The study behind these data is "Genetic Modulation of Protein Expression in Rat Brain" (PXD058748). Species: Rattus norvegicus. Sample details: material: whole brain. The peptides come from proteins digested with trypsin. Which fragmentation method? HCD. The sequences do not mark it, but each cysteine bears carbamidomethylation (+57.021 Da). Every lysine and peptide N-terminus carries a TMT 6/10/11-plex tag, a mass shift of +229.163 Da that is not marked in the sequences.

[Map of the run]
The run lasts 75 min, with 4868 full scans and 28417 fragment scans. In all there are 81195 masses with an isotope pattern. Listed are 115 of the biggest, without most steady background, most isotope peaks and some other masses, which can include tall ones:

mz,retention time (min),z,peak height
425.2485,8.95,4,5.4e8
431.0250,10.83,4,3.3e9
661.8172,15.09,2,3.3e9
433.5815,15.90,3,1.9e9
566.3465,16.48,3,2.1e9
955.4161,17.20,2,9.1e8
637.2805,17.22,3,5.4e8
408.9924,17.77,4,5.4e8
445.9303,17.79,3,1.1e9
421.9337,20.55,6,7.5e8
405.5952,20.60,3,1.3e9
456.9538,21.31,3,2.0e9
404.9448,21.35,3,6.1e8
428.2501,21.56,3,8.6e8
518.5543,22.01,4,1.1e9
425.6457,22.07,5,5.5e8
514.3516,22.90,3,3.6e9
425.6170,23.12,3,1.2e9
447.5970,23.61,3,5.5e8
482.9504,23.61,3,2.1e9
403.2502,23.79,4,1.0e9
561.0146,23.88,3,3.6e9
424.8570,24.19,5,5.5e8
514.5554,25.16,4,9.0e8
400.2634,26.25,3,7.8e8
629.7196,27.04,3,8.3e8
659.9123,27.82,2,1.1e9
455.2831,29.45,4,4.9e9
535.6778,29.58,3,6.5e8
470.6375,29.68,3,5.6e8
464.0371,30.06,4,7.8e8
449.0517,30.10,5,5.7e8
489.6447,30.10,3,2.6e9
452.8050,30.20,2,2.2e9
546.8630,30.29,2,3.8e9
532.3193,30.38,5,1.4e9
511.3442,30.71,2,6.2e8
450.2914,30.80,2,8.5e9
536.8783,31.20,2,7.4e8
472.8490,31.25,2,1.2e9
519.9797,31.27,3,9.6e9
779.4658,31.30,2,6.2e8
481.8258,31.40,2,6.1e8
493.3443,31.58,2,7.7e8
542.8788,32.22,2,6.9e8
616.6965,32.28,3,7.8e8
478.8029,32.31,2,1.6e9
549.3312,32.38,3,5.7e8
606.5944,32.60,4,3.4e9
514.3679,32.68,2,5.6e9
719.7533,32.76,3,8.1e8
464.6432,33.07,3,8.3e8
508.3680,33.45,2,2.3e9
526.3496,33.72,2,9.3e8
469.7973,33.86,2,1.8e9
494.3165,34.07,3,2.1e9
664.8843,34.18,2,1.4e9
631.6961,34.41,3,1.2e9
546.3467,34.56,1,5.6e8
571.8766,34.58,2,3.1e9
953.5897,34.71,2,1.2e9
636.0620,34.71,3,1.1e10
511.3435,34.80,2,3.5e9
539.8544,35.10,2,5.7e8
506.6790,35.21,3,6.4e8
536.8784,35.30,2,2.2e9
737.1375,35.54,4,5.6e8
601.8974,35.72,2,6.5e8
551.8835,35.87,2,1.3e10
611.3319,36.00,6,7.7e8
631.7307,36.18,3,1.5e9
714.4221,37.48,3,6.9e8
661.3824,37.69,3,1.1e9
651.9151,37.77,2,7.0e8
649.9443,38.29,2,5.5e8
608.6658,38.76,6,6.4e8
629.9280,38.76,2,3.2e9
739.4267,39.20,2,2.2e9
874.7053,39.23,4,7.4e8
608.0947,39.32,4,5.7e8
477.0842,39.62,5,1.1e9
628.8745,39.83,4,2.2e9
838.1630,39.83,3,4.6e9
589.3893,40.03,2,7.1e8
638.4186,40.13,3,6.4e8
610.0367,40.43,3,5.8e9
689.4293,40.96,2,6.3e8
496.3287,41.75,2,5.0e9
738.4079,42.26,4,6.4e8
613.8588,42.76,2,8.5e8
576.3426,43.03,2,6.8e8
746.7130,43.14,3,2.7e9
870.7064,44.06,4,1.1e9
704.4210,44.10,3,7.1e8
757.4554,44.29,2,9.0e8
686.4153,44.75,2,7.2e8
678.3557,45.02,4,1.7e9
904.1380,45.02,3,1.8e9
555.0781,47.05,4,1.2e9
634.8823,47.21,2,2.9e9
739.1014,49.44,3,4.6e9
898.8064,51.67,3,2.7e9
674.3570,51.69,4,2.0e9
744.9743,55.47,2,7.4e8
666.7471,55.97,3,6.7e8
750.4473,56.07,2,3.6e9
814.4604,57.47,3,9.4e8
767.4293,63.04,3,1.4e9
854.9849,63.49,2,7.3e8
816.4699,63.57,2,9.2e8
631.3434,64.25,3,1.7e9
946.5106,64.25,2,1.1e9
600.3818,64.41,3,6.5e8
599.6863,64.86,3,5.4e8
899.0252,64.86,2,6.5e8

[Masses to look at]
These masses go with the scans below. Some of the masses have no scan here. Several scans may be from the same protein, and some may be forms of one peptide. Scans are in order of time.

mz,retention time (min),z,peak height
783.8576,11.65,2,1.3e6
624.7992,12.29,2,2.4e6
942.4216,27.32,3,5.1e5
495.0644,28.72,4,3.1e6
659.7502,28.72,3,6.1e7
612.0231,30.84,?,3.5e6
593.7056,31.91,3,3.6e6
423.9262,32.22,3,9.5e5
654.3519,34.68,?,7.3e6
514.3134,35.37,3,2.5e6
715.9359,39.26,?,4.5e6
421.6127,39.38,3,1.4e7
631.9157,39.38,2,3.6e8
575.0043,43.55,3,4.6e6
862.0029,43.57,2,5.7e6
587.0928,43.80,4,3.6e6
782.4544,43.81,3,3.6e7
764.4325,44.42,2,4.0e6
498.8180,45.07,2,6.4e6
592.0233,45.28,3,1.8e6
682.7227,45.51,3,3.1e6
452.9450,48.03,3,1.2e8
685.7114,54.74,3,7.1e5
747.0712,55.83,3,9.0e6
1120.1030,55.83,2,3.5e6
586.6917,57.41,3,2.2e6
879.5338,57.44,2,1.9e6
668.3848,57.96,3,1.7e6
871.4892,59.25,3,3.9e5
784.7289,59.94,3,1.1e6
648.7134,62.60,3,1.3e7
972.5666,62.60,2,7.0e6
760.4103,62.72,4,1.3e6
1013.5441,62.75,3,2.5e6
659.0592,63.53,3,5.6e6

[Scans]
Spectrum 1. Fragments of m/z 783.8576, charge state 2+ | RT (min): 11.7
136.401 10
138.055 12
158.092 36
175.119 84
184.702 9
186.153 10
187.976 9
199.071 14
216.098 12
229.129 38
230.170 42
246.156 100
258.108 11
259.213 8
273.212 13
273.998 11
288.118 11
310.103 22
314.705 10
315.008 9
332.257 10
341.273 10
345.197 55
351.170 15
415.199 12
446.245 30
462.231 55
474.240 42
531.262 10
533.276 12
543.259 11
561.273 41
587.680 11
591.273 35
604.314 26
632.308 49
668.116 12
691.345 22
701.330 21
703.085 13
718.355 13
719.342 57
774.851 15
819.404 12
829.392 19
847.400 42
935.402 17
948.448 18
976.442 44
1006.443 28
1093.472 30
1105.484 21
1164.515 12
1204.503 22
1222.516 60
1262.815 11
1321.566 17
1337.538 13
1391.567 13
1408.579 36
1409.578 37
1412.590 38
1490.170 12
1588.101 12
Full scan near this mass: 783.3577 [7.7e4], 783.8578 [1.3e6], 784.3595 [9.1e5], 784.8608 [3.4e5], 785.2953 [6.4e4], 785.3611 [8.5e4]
Best candidate: DESASQEESEAR
Posterior probability: 0.99
What each peak is: 175.119 = y1; 246.156 = y2; 462.231 = y4; 591.273 = y5; 935.402 = y8; 1006.443 = y9; 1093.472 = y10; 1222.516 = y11; 345.197 = b1; 474.240 = b2; 561.273 = b3; 632.308 = b4; 719.342 = b5; 847.400 = b6; 976.442 = b7; 1105.484 = b8; 1321.566 = b10; 158.092 = y1-NH3; 229.129 = y2-NH3; 1204.503 = y11-H2O; 543.259 = b3-H2O; 701.330 = b5-H2O; 829.392 = b6-H2O; 446.245 = a2; 533.276 = a3; 604.314 = a4; 691.345 = a5; 819.404 = a6; 948.448 = a7; 774.851 = precursor-H2O++; 216.098 = internal-SQ; 258.108 = internal-QE; 288.118 = internal-ESA; 230.170 = tag ion

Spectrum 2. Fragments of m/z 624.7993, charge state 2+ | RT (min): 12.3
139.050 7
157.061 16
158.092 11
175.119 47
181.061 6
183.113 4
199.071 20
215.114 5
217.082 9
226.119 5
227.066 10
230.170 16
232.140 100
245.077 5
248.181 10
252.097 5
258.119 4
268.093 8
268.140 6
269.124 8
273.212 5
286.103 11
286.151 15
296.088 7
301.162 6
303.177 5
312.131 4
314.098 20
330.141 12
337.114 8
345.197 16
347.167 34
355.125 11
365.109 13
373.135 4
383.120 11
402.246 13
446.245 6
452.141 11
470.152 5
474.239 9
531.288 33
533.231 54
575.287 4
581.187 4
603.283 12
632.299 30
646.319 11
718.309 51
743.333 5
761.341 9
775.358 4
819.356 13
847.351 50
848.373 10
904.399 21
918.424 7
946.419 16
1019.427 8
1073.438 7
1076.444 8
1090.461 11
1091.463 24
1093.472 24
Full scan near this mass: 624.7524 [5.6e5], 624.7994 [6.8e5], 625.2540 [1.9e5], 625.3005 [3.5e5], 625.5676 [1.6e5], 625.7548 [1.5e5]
Best candidate: DEEDEVQR
Posterior probability: 0.99
What each peak is: 175.119 = y1; 303.177 = y2; 402.246 = y3; 531.288 = y4; 646.319 = y5; 775.358 = y6; 904.399 = y7; 345.197 = b1; 474.239 = b2; 603.283 = b3; 718.309 = b4; 847.351 = b5; 946.419 = b6; 158.092 = y1-NH3; 286.151 = y2-NH3; 446.245 = a2; 575.287 = a3; 819.356 = a5; 918.424 = a6; 230.170 = tag ion

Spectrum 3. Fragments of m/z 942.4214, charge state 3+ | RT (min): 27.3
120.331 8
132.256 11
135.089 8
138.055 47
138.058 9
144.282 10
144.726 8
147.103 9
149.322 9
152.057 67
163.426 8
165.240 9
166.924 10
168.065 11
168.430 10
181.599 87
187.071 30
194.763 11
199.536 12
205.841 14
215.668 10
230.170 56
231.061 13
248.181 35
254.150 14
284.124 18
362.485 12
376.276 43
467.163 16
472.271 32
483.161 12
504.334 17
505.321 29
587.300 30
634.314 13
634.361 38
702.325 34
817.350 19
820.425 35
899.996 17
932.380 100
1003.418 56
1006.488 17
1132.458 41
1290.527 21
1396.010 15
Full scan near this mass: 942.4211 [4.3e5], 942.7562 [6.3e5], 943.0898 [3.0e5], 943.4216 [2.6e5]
Best candidate: GGQDDDDAETGLTEGEGEGEEEK
Posterior probability: 0.99
What each peak is: 376.276 = y1; 505.321 = y2; 634.361 = y3; 820.425 = y5; 1006.488 = y7; 472.271 = b3; 587.300 = b4; 702.325 = b5; 817.350 = b6; 932.380 = b7; 1003.418 = b8; 1132.458 = b9; 1290.527 = b11; 187.071 = internal-DA; 231.061 = internal-DD; 230.170 = tag ion

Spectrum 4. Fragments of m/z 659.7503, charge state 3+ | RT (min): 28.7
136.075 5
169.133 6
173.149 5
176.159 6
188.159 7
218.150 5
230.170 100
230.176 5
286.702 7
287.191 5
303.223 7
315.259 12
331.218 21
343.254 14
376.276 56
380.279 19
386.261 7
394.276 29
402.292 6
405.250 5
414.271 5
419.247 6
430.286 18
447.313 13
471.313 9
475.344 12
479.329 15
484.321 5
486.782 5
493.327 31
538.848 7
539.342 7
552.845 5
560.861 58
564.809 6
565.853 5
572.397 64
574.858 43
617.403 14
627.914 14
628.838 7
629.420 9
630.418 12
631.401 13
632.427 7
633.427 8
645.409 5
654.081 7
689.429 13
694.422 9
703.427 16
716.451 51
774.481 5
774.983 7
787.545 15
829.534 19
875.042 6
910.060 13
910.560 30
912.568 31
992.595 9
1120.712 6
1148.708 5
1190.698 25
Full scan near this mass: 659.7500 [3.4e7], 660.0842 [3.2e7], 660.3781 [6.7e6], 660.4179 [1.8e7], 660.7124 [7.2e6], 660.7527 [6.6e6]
Best candidate: TVKPTYIGSPVK
Posterior probability: 0.99
What each peak is: 376.276 = y1; 475.344 = y2; 572.397 = y3; 286.702 = y3++; 716.451 = y5; 829.534 = y6; 992.595 = y7; 1190.698 = y9; 774.481 = y10++; 331.218 = b1; 430.286 = b2; 787.545 = b3; 394.276 = b3++; 493.327 = b5++; 1148.708 = b6; 574.858 = b6++; 631.401 = b7++; 703.427 = b9++; 484.321 = b5-H2O++; 565.853 = b6-H2O++; 694.422 = b9-H2O++; 303.223 = a1; 402.292 = a2; 1120.712 = a6; 654.081 = precursor-NH3+++; 136.075 = Y immonium; 230.170 = tag ion; 774.983 = y10++ 13C

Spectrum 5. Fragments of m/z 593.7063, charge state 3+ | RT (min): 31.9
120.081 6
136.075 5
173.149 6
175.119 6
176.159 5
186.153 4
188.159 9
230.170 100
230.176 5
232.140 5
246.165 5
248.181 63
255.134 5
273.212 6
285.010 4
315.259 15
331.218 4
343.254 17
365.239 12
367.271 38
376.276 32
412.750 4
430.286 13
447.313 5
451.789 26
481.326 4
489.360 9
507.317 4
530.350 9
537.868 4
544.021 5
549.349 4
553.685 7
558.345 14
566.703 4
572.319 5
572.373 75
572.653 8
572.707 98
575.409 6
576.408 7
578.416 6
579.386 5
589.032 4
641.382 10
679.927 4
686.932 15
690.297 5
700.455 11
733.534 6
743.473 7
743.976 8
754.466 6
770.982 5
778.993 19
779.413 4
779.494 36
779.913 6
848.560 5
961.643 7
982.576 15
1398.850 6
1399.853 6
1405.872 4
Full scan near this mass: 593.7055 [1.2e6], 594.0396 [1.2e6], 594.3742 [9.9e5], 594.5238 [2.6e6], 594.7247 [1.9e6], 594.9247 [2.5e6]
Best candidate: LSQM[+15.9949]ILDKK
Posterior probability: 0.99
What each peak is: 376.276 = y1; 733.534 = y2; 367.271 = y2++; 848.560 = y3; 961.643 = y4; 481.326 = y4++; 537.868 = y5++; 343.254 = b1; 430.286 = b2; 558.345 = b3; 641.382 = b4-CH4SO; 754.466 = b5-CH4SO; 982.576 = b7-CH4SO; 315.259 = a1; 530.350 = a3; 572.373 = precursor-CH4SO+++; 230.170 = tag ion; 572.707 = precursor-CH4SO+++ 13C

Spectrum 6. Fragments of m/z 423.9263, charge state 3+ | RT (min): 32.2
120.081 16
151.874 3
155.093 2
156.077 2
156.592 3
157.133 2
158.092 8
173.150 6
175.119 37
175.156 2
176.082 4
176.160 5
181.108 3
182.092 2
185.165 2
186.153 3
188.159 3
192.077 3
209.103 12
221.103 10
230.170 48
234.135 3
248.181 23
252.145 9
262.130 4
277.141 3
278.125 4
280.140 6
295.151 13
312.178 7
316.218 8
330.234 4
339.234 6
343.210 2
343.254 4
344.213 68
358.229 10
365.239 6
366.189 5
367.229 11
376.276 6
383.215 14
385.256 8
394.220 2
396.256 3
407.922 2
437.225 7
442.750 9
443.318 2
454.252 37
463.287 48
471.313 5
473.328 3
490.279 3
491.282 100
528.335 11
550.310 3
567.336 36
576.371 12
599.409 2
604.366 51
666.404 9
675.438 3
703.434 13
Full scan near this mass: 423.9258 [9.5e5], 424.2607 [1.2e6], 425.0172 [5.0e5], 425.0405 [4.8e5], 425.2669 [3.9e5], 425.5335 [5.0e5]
Best candidate: NFLVLAAHR
Posterior probability: 0.99
What each peak is: 175.119 = y1; 312.178 = y2; 156.592 = y2++; 383.215 = y3; 454.252 = y4; 567.336 = y5; 666.404 = y6; 344.213 = b1; 491.282 = b2; 604.366 = b3; 703.434 = b4; 158.092 = y1-NH3; 295.151 = y2-NH3; 366.189 = y3-NH3; 437.225 = y4-NH3; 550.310 = y5-NH3; 316.218 = a1; 463.287 = a2; 576.371 = a3; 675.438 = a4; 181.108 = internal-AH-CO; 209.103 = internal-AH; 280.140 = internal-AAH; 120.081 = F immonium; 230.170 = tag ion

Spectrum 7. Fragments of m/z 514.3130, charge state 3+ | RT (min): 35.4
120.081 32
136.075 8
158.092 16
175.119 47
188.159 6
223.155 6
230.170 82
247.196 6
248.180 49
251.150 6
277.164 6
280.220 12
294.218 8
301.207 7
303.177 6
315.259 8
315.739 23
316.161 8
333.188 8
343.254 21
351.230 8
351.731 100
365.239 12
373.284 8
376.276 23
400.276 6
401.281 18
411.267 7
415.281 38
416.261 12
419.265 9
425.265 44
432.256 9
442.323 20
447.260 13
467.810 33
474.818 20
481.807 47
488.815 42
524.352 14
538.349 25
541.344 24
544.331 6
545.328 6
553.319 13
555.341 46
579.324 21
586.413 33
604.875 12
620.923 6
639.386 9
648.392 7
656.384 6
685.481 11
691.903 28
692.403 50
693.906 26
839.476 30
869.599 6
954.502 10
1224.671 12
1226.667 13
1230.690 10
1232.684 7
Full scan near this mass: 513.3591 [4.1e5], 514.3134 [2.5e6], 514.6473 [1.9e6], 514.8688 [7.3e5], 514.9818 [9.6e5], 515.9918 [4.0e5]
Best candidate: KDFIFVSAR
Posterior probability: 0.99
What each peak is: 175.119 = y1; 333.188 = y3; 432.256 = y4; 579.324 = y5; 692.403 = y6; 839.476 = y7; 954.502 = y8; 294.218 = b1++; 351.731 = b2++; 425.265 = b3++; 481.807 = b4++; 555.341 = b5++; 604.875 = b6++; 648.392 = b7++; 158.092 = y1-NH3; 316.161 = y3-NH3; 416.261 = b3-H2O++; 639.386 = b7-H2O++; 447.260 = internal-IFVS; 120.081 = F immonium; 230.170 = tag ion

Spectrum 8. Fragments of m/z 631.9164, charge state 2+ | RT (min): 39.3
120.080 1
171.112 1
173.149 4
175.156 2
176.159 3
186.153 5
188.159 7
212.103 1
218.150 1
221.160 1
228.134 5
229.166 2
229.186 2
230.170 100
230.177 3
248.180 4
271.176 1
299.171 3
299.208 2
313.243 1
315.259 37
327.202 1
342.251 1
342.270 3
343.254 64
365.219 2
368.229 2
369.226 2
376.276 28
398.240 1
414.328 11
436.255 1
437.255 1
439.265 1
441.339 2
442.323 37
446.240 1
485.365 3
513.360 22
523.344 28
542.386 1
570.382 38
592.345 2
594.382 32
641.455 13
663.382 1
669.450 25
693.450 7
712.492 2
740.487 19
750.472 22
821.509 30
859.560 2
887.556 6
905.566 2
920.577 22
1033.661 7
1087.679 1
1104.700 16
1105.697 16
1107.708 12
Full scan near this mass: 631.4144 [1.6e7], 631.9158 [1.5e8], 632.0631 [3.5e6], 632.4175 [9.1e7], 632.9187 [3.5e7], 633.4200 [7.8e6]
Best candidate: LVAGVAFK
Posterior probability: 0.99
What each peak is: 376.276 = y1; 523.344 = y2; 594.382 = y3; 693.450 = y4; 750.472 = y5; 821.509 = y6; 920.577 = y7; 343.254 = b1; 442.323 = b2; 513.360 = b3; 570.382 = b4; 669.450 = b5; 740.487 = b6; 887.556 = b7; 315.259 = a1; 414.328 = a2; 485.365 = a3; 542.386 = a4; 641.455 = a5; 712.492 = a6; 859.560 = a7; 171.112 = internal-VA; 228.134 = internal-VAG; 299.171 = internal-AGVA; 327.202 = internal-VAGV; 120.080 = F immonium; 230.170 = tag ion

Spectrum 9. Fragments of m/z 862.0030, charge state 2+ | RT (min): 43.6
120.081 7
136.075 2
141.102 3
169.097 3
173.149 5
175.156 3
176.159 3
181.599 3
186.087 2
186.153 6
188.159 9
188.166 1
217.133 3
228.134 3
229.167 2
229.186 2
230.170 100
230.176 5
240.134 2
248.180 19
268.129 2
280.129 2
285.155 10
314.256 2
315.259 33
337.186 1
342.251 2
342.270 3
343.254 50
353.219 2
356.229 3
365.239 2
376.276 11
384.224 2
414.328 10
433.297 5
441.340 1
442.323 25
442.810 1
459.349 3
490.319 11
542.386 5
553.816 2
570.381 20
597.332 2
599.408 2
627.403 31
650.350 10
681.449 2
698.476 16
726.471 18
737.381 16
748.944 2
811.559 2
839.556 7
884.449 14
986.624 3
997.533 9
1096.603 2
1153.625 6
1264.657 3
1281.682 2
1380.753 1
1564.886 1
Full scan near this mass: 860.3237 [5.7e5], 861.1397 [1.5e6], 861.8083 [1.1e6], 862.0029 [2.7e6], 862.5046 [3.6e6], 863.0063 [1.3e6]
Best candidate: LVQGVIFSCGGK
Posterior probability: 0.99
What each peak is: 376.276 = y1; 433.297 = y2; 490.319 = y3; 650.350 = y4; 737.381 = y5; 884.449 = y6; 997.533 = y7; 1096.603 = y8; 1153.625 = y9; 1281.682 = y10; 1380.753 = y11; 343.254 = b1; 442.323 = b2; 570.381 = b3; 627.403 = b4; 726.471 = b5; 839.556 = b6; 986.624 = b7; 1264.657 = y10-NH3; 315.259 = a1; 414.328 = a2; 542.386 = a3; 599.408 = a4; 698.476 = a5; 811.559 = a6; 186.087 = internal-QG; 228.134 = internal-VQ; 285.155 = internal-VQG; 384.224 = internal-VQGV; 120.081 = F immonium; 230.170 = tag ion

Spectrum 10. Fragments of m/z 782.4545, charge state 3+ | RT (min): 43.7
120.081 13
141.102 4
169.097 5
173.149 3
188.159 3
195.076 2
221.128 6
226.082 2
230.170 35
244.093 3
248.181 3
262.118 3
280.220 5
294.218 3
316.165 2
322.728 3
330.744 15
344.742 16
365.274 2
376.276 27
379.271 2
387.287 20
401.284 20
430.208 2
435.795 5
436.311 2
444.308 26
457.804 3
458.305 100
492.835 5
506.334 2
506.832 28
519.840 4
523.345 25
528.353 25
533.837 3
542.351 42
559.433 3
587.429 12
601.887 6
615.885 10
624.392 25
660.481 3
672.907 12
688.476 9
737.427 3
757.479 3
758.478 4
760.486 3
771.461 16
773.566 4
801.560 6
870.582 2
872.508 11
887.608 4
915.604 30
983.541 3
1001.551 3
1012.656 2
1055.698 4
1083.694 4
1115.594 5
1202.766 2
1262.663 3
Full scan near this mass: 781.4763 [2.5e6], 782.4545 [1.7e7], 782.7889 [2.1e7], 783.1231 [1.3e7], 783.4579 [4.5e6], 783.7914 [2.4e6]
Best candidate: KTLNPAFNETFTFK
Posterior probability: 0.99
What each peak is: 376.276 = y1; 523.345 = y2; 624.392 = y3; 771.461 = y4; 872.508 = y5; 1001.551 = y6; 1115.594 = y7; 1262.663 = y8; 587.429 = b1; 294.218 = b1++; 688.476 = b2; 344.742 = b2++; 801.560 = b3; 401.284 = b3++; 915.604 = b4; 458.305 = b4++; 1012.656 = b5; 506.832 = b5++; 1083.694 = b6; 542.351 = b6++; 615.885 = b7++; 672.907 = b8++; 737.427 = b9++; 983.541 = y6-H2O; 533.837 = b6-NH3++; 559.433 = a1; 660.481 = a2; 773.566 = a3; 887.608 = a4; 1055.698 = a6; 141.102 = internal-PA-CO; 169.097 = internal-PA; 226.082 = internal-NE-H2O; 244.093 = internal-NE; 262.118 = internal-FN; 316.165 = internal-PAF; 430.208 = internal-NPAF; 120.081 = F immonium; 230.170 = tag ion

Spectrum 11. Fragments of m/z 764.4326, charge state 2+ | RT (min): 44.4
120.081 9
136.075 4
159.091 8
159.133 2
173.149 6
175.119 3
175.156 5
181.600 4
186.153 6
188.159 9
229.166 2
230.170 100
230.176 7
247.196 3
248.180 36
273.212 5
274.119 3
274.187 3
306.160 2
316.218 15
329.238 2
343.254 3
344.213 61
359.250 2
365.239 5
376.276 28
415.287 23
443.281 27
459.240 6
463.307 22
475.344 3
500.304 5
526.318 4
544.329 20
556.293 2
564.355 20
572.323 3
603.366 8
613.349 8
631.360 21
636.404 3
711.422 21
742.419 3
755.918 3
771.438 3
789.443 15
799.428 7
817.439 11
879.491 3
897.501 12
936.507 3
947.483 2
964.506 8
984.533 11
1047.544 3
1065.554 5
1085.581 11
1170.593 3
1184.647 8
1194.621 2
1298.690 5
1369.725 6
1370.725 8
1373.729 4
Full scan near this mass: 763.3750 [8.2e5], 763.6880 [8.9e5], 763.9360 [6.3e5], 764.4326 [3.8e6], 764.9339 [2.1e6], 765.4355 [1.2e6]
Best candidate: NVTSWFTSK
Posterior probability: 0.99
What each peak is: 376.276 = y1; 463.307 = y2; 564.355 = y3; 711.422 = y4; 897.501 = y5; 984.533 = y6; 1085.581 = y7; 1184.647 = y8; 344.213 = b1; 443.281 = b2; 544.329 = b3; 631.360 = b4; 817.439 = b5; 964.506 = b6; 1065.554 = b7; 359.250 = y1-NH3; 879.491 = y5-H2O; 526.318 = b3-H2O; 613.349 = b4-H2O; 799.428 = b5-H2O; 947.483 = b6-NH3; 1047.544 = b7-H2O; 316.218 = a1; 415.287 = a2; 603.366 = a4; 789.443 = a5; 936.507 = a6; 755.918 = precursor-NH3++; 274.119 = internal-SW; 120.081 = F immonium; 159.091 = W immonium; 230.170 = tag ion

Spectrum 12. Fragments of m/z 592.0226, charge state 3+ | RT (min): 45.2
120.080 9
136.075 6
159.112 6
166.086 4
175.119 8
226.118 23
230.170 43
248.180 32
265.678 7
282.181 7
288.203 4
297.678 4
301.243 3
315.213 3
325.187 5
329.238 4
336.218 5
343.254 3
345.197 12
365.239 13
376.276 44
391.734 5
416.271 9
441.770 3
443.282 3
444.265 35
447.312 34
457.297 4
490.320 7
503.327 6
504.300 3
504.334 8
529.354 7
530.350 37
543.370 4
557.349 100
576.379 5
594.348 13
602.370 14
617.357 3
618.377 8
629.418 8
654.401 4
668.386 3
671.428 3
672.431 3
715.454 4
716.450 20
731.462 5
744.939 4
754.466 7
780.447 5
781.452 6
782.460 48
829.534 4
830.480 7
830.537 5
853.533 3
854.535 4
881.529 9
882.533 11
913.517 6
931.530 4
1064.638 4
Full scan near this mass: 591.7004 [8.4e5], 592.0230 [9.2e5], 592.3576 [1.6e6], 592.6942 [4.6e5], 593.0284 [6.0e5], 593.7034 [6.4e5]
Best candidate: DVLPQVLSVM[+15.9949]AK
Posterior probability: 0.99
What each peak is: 376.276 = y1; 447.312 = y2; 594.348 = y3; 297.678 = y3++; 780.447 = y5; 345.197 = b1; 444.265 = b2; 557.349 = b3; 654.401 = b4; 782.460 = b5; 881.529 = b6; 530.350 = y3-CH4SO; 265.678 = y3-CH4SO++; 629.418 = y4-CH4SO; 716.450 = y5-CH4SO; 829.534 = y6-CH4SO; 416.271 = a2; 529.354 = a3; 754.466 = a5; 853.533 = a6; 226.118 = internal-PQ; 325.187 = internal-PQV; 230.170 = tag ion

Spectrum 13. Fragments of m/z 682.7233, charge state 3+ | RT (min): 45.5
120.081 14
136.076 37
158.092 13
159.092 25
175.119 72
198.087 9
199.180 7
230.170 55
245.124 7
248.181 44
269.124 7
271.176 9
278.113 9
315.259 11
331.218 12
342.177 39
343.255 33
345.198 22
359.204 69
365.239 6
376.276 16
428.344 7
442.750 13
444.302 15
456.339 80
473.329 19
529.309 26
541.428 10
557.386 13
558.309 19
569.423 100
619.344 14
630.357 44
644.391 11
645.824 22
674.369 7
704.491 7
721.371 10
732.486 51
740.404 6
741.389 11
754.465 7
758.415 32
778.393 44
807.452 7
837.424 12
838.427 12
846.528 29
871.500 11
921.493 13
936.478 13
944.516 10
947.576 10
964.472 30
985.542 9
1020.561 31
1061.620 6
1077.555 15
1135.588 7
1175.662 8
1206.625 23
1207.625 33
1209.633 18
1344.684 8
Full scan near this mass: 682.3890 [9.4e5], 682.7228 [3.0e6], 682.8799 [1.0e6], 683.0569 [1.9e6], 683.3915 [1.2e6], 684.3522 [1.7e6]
Best candidate: LLIYNTNNLQTGIPSR
Posterior probability: 0.99
What each peak is: 175.119 = y1; 359.204 = y3; 529.309 = y5; 630.357 = y6; 758.415 = y7; 871.500 = y8; 985.542 = y9; 343.255 = b1; 456.339 = b2; 569.423 = b3; 732.486 = b4; 846.528 = b5; 947.576 = b6; 1061.620 = b7; 1175.662 = b8; 158.092 = y1-NH3; 245.124 = y2-NH3; 342.177 = y3-NH3; 740.404 = y7-H2O; 741.389 = y7-NH3; 315.259 = a1; 428.344 = a2; 541.428 = a3; 704.491 = a4; 278.113 = internal-YN; 136.076 = Y immonium; 230.170 = tag ion
Another precursor seems to contribute: DVNYGWLIR [z=2] - 558.309 = b3; 644.391 = y5; 721.371 = b4; 778.393 = b5; 807.452 = y6; 921.493 = y7; 964.472 = b6; 1020.561 = y8; 1077.555 = b7

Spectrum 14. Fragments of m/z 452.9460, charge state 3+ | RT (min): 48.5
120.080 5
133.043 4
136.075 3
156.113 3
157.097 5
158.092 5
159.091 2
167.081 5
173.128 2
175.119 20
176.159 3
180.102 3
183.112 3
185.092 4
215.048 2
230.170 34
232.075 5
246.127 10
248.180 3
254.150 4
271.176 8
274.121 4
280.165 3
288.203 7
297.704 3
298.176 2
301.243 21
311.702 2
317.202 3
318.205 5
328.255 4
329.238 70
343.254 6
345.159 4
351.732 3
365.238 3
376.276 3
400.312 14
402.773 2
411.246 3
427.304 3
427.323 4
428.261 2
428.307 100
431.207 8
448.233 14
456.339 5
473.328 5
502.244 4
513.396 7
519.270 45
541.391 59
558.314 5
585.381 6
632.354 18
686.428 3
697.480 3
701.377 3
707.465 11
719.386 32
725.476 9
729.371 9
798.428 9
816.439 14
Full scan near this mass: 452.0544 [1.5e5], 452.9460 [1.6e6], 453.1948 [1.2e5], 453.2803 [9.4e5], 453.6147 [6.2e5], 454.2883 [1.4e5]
Best candidate: VVLPSLACLR
Posterior probability: 0.99
What each peak is: 175.119 = y1; 288.203 = y2; 448.233 = y3; 519.270 = y4; 632.354 = y5; 719.386 = y6; 816.439 = y7; 329.238 = b1; 428.307 = b2; 541.391 = b3; 725.476 = b5; 158.092 = y1-NH3; 271.176 = y2-NH3; 431.207 = y3-NH3; 502.244 = y4-NH3; 701.377 = y6-H2O; 798.428 = y7-H2O; 707.465 = b5-H2O; 301.243 = a1; 400.312 = a2; 513.396 = a3; 697.480 = a5; 157.097 = internal-PS-CO; 167.081 = internal-PS-H2O; 185.092 = internal-PS; 232.075 = internal-AC; 246.127 = internal-CL-CO; 274.121 = internal-CL; 280.165 = internal-LPS-H2O; 298.176 = internal-LPS; 345.159 = internal-LAC; 133.043 = C(cam) immonium; 230.170 = tag ion
Another precursor seems to contribute: LLETLFVHR [z=3] - 411.246 = y3; 456.339 = b2; 558.314 = y4; 585.381 = b3; 686.428 = b4

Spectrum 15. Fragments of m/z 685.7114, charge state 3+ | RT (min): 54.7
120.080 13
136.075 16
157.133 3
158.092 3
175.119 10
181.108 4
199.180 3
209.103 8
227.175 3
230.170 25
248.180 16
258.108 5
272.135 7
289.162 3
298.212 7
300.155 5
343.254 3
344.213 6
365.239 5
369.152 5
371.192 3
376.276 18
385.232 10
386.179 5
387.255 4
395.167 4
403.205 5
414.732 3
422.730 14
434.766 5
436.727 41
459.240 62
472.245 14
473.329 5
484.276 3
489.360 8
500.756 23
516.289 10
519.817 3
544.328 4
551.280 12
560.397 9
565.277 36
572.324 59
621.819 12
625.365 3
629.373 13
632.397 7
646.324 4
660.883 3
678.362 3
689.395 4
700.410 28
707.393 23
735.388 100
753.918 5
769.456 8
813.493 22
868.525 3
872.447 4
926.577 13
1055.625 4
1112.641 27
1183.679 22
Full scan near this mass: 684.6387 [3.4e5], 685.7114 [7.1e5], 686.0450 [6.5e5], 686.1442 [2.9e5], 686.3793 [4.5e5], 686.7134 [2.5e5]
Best candidate: NDLYHAGELLALLNNR
Posterior probability: 0.99
What each peak is: 175.119 = y1; 289.162 = y2; 403.205 = y3; 516.289 = y4; 629.373 = y5; 700.410 = y6; 813.493 = y7; 926.577 = y8; 1055.625 = y9; 1112.641 = y10; 1183.679 = y11; 344.213 = b1; 459.240 = b2; 572.324 = b3; 735.388 = b4; 872.447 = b5; 436.727 = b5++; 472.245 = b6++; 500.756 = b7++; 565.277 = b8++; 621.819 = b9++; 678.362 = b10++; 158.092 = y1-NH3; 272.135 = y2-NH3; 386.179 = y3-NH3; 544.328 = a3; 707.393 = a4; 181.108 = internal-HA-CO; 199.180 = internal-LL-CO; 209.103 = internal-HA; 227.175 = internal-LL; 258.108 = internal-AGE; 298.212 = internal-LLA; 300.155 = internal-GEL; 371.192 = internal-AGEL; 395.167 = internal-HAGE; 136.075 = Y immonium; 230.170 = tag ion

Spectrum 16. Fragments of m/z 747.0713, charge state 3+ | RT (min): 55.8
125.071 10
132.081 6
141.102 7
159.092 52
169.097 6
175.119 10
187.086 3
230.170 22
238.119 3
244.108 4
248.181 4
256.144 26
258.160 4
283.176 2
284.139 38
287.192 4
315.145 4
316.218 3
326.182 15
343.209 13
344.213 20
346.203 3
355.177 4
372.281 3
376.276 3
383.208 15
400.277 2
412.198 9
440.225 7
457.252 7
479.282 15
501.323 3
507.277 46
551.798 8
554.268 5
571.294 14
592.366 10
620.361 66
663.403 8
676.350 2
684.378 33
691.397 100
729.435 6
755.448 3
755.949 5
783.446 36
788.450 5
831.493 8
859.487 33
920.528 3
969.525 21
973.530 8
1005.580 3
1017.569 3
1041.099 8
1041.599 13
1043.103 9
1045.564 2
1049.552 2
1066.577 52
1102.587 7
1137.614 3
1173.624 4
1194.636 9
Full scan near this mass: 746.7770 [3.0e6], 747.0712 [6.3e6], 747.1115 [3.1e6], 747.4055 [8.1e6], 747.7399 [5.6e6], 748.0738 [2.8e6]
Best candidate: NYLAPAWGAPWVINNPAR
Posterior probability: 0.99
What each peak is: 175.119 = y1; 343.209 = y3; 457.252 = y4; 571.294 = y5; 684.378 = y6; 783.446 = y7; 969.525 = y8; 1066.577 = y9; 1137.614 = y10; 1194.636 = y11; 344.213 = b1; 507.277 = b2; 620.361 = b3; 691.397 = b4; 788.450 = b5; 859.487 = b6; 1045.564 = b7; 1102.587 = b8; 1173.624 = b9; 326.182 = y3-NH3; 440.225 = y4-NH3; 554.268 = y5-NH3; 1049.552 = y9-NH3; 316.218 = a1; 479.282 = a2; 592.366 = a3; 663.403 = a4; 831.493 = a6; 1017.569 = a7; 141.102 = internal-AP-CO; 169.097 = internal-AP; 244.108 = internal-WG; 256.144 = internal-PW-CO; 284.139 = internal-PW; 315.145 = internal-AWG; 355.177 = internal-PAW; 383.208 = internal-PWV; 412.198 = internal-PAWG; 159.092 = W immonium; 230.170 = tag ion

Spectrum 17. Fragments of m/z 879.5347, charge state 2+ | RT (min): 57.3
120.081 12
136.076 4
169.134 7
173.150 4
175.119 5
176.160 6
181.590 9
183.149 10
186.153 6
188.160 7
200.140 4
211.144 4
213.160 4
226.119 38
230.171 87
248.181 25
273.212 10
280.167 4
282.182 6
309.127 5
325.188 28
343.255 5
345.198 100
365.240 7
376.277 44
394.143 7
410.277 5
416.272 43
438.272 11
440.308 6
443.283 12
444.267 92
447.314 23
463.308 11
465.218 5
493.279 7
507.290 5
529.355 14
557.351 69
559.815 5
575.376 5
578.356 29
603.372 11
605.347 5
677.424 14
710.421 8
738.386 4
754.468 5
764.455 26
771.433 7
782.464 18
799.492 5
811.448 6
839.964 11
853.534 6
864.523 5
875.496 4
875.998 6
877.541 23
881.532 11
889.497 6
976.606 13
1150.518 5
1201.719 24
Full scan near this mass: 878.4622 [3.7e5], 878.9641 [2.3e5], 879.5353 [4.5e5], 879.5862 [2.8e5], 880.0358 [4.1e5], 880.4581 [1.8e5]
Against scan 12, this peptide measures about 15.99 Da lighter. Recurring here: that scan's b1, b2, b3, b5, b6, y1 and y2. Moved by the same mass: scan 12's y3 to 578.356, y5 to 764.455.
Best candidate: DVLPQVLSVMAK
Posterior probability: 0.99
What each peak is: 376.277 = y1; 447.314 = y2; 578.356 = y3; 677.424 = y4; 764.455 = y5; 877.541 = y6; 976.606 = y7; 1201.719 = y9; 345.198 = b1; 444.267 = b2; 557.351 = b3; 782.464 = b5; 881.532 = b6; 416.272 = a2; 529.355 = a3; 754.468 = a5; 853.534 = a6; 183.149 = internal-LP-CO; 211.144 = internal-LP; 213.160 = internal-VL; 226.119 = internal-PQ; 325.188 = internal-PQV; 438.272 = internal-VLPQ; 230.171 = tag ion

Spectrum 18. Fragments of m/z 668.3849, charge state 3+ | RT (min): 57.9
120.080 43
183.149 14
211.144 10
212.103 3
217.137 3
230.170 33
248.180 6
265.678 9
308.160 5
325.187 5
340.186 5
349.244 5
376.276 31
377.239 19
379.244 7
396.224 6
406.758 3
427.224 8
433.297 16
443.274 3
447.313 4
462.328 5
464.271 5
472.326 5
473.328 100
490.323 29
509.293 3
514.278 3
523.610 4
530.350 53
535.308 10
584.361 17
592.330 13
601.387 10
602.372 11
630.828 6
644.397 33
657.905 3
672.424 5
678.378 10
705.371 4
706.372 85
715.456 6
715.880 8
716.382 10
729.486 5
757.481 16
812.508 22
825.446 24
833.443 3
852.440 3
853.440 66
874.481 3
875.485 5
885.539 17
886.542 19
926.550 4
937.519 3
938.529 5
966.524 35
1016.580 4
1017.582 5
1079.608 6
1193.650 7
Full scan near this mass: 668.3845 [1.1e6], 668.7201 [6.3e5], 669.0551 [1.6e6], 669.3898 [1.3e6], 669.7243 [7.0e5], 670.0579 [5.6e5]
Best candidate: FIPGLQMLSDAAPGK
Posterior probability: 0.99
What each peak is: 376.276 = y1; 433.297 = y2; 530.350 = y3; 265.678 = y3++; 601.387 = y4; 672.424 = y5; 874.481 = y7; 377.239 = b1; 490.323 = b2; 644.397 = b4; 757.481 = b5; 885.539 = b6; 1016.580 = b7; 584.361 = y4-NH3; 349.244 = a1; 462.328 = a2; 729.486 = a5; 396.224 = internal-PGLQ; 120.080 = F immonium; 230.170 = tag ion; 886.542 = b6 13C

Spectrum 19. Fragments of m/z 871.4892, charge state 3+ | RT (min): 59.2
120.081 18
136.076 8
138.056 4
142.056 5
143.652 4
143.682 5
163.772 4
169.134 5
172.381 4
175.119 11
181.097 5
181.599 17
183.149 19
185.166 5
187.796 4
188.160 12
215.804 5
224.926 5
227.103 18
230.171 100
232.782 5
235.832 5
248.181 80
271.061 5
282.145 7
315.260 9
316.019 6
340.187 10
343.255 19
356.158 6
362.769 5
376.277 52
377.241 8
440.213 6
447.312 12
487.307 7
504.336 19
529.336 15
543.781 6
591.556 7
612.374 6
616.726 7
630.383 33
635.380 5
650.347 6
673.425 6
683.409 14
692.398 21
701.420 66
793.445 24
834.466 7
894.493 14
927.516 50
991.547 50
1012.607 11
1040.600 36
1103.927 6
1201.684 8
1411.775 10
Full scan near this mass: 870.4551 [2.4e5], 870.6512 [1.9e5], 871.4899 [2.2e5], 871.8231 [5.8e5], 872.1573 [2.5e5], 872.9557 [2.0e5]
Best candidate: LWTAPELLSGNPLPTTGMQK
Posterior probability: 0.99
What each peak is: 376.277 = y1; 504.336 = y2; 635.380 = y3; 692.398 = y4; 793.445 = y5; 894.493 = y6; 991.547 = y7; 1201.684 = y9; 343.255 = b1; 529.336 = b2; 630.383 = b3; 701.420 = b4; 927.516 = b6; 1040.600 = b7; 1411.775 = b11; 487.307 = y2-NH3; 834.466 = y14-H2O++; 612.374 = b3-H2O; 683.409 = b4-H2O; 315.260 = a1; 673.425 = a4; 1012.607 = a7; 227.103 = internal-PE; 340.187 = internal-PEL; 356.158 = internal-SGNP; 230.171 = tag ion

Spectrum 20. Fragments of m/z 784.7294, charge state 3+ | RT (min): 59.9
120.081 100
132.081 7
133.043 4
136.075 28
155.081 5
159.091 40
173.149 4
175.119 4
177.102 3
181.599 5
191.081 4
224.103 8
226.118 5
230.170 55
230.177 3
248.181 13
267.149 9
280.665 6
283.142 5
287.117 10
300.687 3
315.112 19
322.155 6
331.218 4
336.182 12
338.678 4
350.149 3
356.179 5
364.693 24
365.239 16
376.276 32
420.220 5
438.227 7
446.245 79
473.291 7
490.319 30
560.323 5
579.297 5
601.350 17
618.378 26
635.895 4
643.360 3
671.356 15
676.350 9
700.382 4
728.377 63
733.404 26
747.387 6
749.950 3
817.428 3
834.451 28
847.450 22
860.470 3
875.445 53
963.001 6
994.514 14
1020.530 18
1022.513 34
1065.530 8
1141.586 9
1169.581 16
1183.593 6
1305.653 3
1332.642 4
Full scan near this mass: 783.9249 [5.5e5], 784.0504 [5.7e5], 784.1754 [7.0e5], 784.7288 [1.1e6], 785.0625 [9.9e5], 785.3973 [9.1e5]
Best candidate: TDPQGFFFYWTDQNK
Posterior probability: 0.99
What each peak is: 376.276 = y1; 490.319 = y2; 618.378 = y3; 733.404 = y4; 834.451 = y5; 1020.530 = y6; 1183.593 = y7; 331.218 = b1; 446.245 = b2; 671.356 = b4; 728.377 = b5; 875.445 = b6; 1022.513 = b7; 1169.581 = b8; 1332.642 = b9; 473.291 = y2-NH3; 601.350 = y3-NH3; 817.428 = y5-NH3; 643.360 = a4; 700.382 = a5; 847.450 = a6; 994.514 = a7; 1141.586 = a8; 226.118 = internal-PQ; 283.142 = internal-PQG; 322.155 = internal-YW-CO; 350.149 = internal-YW; 120.081 = F immonium; 136.075 = Y immonium; 159.091 = W immonium; 230.170 = tag ion

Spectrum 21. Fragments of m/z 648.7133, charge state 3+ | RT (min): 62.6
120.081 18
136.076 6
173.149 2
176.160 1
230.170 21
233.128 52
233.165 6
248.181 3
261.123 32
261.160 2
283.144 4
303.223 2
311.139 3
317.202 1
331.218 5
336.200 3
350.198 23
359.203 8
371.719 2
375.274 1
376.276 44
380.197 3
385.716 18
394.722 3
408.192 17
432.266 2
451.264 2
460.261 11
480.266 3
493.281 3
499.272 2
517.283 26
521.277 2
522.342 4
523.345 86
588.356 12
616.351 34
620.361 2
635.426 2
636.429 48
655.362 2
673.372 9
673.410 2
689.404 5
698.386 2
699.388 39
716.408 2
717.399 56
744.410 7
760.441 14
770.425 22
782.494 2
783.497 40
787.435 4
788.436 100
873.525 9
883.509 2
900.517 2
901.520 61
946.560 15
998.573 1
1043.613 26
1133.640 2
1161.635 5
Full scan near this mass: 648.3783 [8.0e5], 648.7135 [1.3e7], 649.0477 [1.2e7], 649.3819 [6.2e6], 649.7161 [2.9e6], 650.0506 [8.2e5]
Best candidate: TEGVTALPYFLFK
Posterior probability: 0.99
What each peak is: 376.276 = y1; 523.345 = y2; 636.429 = y3; 783.497 = y4; 946.560 = y5; 1043.613 = y6; 331.218 = b1; 460.261 = b2; 517.283 = b3; 616.351 = b4; 717.399 = b5; 788.436 = b6; 901.520 = b7; 998.573 = b8; 1161.635 = b9; 499.272 = b3-H2O; 699.388 = b5-H2O; 770.425 = b6-H2O; 883.509 = b7-H2O; 303.223 = a1; 432.266 = a2; 588.356 = a4; 689.404 = a5; 760.441 = a6; 873.525 = a7; 1133.640 = a9; 233.128 = internal-PY-CO; 233.165 = internal-FL-CO; 261.123 = internal-PY; 261.160 = internal-FL; 283.144 = internal-YF-CO; 311.139 = internal-YF; 408.192 = internal-PYF; 521.277 = internal-LPYF; 120.081 = F immonium; 136.076 = Y immonium; 230.170 = tag ion

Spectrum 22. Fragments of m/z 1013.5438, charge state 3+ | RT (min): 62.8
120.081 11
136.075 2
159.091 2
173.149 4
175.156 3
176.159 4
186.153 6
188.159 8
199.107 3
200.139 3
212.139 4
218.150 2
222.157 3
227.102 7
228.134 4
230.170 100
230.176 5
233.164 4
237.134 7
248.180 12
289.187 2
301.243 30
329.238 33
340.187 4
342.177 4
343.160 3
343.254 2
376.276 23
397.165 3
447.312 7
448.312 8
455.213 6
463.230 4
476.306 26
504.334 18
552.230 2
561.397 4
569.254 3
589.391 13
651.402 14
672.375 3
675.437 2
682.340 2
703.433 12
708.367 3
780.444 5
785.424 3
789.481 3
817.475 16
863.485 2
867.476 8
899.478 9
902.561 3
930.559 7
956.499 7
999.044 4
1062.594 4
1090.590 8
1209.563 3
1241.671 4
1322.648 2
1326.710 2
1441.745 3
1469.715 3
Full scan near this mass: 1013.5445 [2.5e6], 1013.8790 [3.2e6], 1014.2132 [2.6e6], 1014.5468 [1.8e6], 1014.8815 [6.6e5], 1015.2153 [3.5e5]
Best candidate: VFLNNLCPRPEIDNIFSEFGAK
Posterior probability: 0.99
What each peak is: 376.276 = y1; 447.312 = y2; 504.334 = y3; 651.402 = y4; 780.444 = y5; 867.476 = y6; 1241.671 = y9; 329.238 = b1; 476.306 = b2; 589.391 = b3; 703.433 = b4; 817.475 = b5; 930.559 = b6; 1090.590 = b7; 672.375 = b9++; 785.424 = b11++; 899.478 = b13++; 956.499 = b14++; 1326.710 = b9-NH3; 301.243 = a1; 448.312 = a2; 561.397 = a3; 675.437 = a4; 789.481 = a5; 902.561 = a6; 1062.594 = a7; 199.107 = internal-PE-CO; 200.139 = internal-LN-CO; 227.102 = internal-PE; 228.134 = internal-LN; 340.187 = internal-PEI; 342.177 = internal-LNN; 343.160 = internal-IDN; 455.213 = internal-PEID; 569.254 = internal-PEIDN; 682.340 = internal-PEIDNI; 708.367 = internal-PRPEID; 120.081 = F immonium; 230.170 = tag ion

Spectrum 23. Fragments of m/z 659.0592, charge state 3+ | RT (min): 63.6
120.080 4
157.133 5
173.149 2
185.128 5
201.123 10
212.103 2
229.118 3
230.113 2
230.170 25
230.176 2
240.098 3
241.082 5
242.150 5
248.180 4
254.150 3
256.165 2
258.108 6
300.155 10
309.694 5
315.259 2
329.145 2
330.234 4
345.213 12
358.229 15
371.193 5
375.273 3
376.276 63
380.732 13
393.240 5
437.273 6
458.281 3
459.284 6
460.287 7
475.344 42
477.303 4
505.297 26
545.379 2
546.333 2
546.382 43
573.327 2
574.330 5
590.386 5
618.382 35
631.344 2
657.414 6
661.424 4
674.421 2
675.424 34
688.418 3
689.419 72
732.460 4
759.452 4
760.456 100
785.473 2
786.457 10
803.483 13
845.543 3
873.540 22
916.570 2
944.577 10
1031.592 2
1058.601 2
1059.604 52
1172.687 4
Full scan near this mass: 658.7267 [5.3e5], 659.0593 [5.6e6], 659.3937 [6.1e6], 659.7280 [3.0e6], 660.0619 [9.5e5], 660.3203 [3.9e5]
Best candidate: QFLAALADLQEAVK
Posterior probability: 0.99
What each peak is: 376.276 = y1; 475.344 = y2; 546.382 = y3; 675.424 = y4; 803.483 = y5; 916.570 = y6; 1031.592 = y7; 358.229 = b1; 505.297 = b2; 618.382 = b3; 689.419 = b4; 760.456 = b5; 873.540 = b6; 944.577 = b7; 1059.604 = b8; 1172.687 = b9; 657.414 = y4-H2O; 785.473 = y5-H2O; 786.457 = y5-NH3; 393.240 = y5-H2O++; 330.234 = a1; 477.303 = a2; 590.386 = a3; 661.424 = a4; 732.460 = a5; 845.543 = a6; 157.133 = internal-LA-CO; 185.128 = internal-LA; 201.123 = internal-DL-CO; 229.118 = internal-DL; 230.113 = internal-QE-CO; 240.098 = internal-QE-H2O; 242.150 = internal-LQ; 256.165 = internal-LAA; 258.108 = internal-QE; 300.155 = internal-LAD; 329.145 = internal-QEA; 371.193 = internal-LQE; 120.080 = F immonium; 230.170 = tag ion

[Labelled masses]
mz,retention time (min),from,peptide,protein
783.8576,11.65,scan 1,DESASQEESEAR,Vasp
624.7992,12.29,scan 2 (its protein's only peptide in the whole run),DEEDEVQR,Fstl5 (rests on one peptide)
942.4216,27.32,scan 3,GGQDDDDAETGLTEGEGEGEEEK,Syt2
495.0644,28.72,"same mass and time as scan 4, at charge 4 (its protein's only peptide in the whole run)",TVKPTYIGSPVK,Map7d2 (rests on one peptide)
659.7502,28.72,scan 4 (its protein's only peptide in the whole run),TVKPTYIGSPVK,Map7d2 (rests on one peptide)
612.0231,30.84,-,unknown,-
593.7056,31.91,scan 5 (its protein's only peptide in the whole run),LSQM[+15.9949]ILDKK,Psmd11 (rests on one peptide)
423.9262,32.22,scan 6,NFLVLAAHR,Atg7
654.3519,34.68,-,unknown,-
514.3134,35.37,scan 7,KDFIFVSAR,Inppl1
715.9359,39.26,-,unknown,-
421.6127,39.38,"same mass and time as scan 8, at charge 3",LVAGVAFK,Cct7
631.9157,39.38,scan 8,LVAGVAFK,Cct7
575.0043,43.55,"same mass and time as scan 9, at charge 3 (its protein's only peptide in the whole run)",LVQGVIFSCGGK,Acsl5 (rests on one peptide)
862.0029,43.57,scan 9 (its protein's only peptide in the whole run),LVQGVIFSCGGK,Acsl5 (rests on one peptide)
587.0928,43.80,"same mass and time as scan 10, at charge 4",KTLNPAFNETFTFK,Syt2
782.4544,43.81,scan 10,KTLNPAFNETFTFK,Syt2
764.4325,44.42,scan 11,NVTSWFTSK,Inppl1
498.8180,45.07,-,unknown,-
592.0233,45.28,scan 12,DVLPQVLSVM[+15.9949]AK,Pnma8b
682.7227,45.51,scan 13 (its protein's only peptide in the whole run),LLIYNTNNLQTGIPSR,Ig-like domain-containing protein (A0ABK0L1F1) (rests on one peptide)
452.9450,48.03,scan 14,VVLPSLACLR,Plcb1
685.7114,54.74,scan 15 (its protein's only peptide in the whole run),NDLYHAGELLALLNNR,Asic1 (rests on one peptide)
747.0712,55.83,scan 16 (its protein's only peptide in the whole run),NYLAPAWGAPWVINNPAR,Btbd17 (rests on one peptide)
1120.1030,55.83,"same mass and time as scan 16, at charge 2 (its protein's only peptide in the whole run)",NYLAPAWGAPWVINNPAR,Btbd17 (rests on one peptide)
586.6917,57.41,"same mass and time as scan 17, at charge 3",DVLPQVLSVMAK,Pnma8b
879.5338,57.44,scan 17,DVLPQVLSVMAK,Pnma8b
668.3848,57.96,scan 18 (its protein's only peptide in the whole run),FIPGLQMLSDAAPGK,Tfb1m (rests on one peptide)
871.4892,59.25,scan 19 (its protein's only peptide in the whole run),LWTAPELLSGNPLPTTGMQK,Npr2 (rests on one peptide)
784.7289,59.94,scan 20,TDPQGFFFYWTDQNK,Plcb1
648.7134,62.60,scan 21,TEGVTALPYFLFK,Atg7
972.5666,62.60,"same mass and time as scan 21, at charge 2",TEGVTALPYFLFK,Atg7
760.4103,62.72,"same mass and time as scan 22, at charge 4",VFLNNLCPRPEIDNIFSEFGAK,Plcb1
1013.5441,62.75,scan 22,VFLNNLCPRPEIDNIFSEFGAK,Plcb1
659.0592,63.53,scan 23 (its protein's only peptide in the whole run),QFLAALADLQEAVK,Tanc1 (rests on one peptide)

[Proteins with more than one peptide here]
- Scans 3 and 10: 2 peptides of Synaptotagmin-2 (Syt2, P29101). These scans cover residues 116-138 and 201-214 of its 422 residues.
- Scans 6 and 21: 2 peptides of Ubiquitin-like modifier-activating enzyme ATG7 (Atg7, Q641Y5). These scans cover residues 186-198 and 243-251 of its 698 residues.
- Scans 7 and 11: 2 peptides of Phosphatidylinositol 3,4,5-trisphosphate 5-phosphatase 2 (Inppl1, Q9WVR3). These scans cover residues 392-400 and 442-450 of its 1257 residues.
- Scans 14, 20 and 22: 3 peptides of 1-phosphatidylinositol 4,5-bisphosphate phosphodiesterase beta-1 (Plcb1, P10687). These scans cover residues 45-59, 214-235 and 737-746 of its 1216 residues.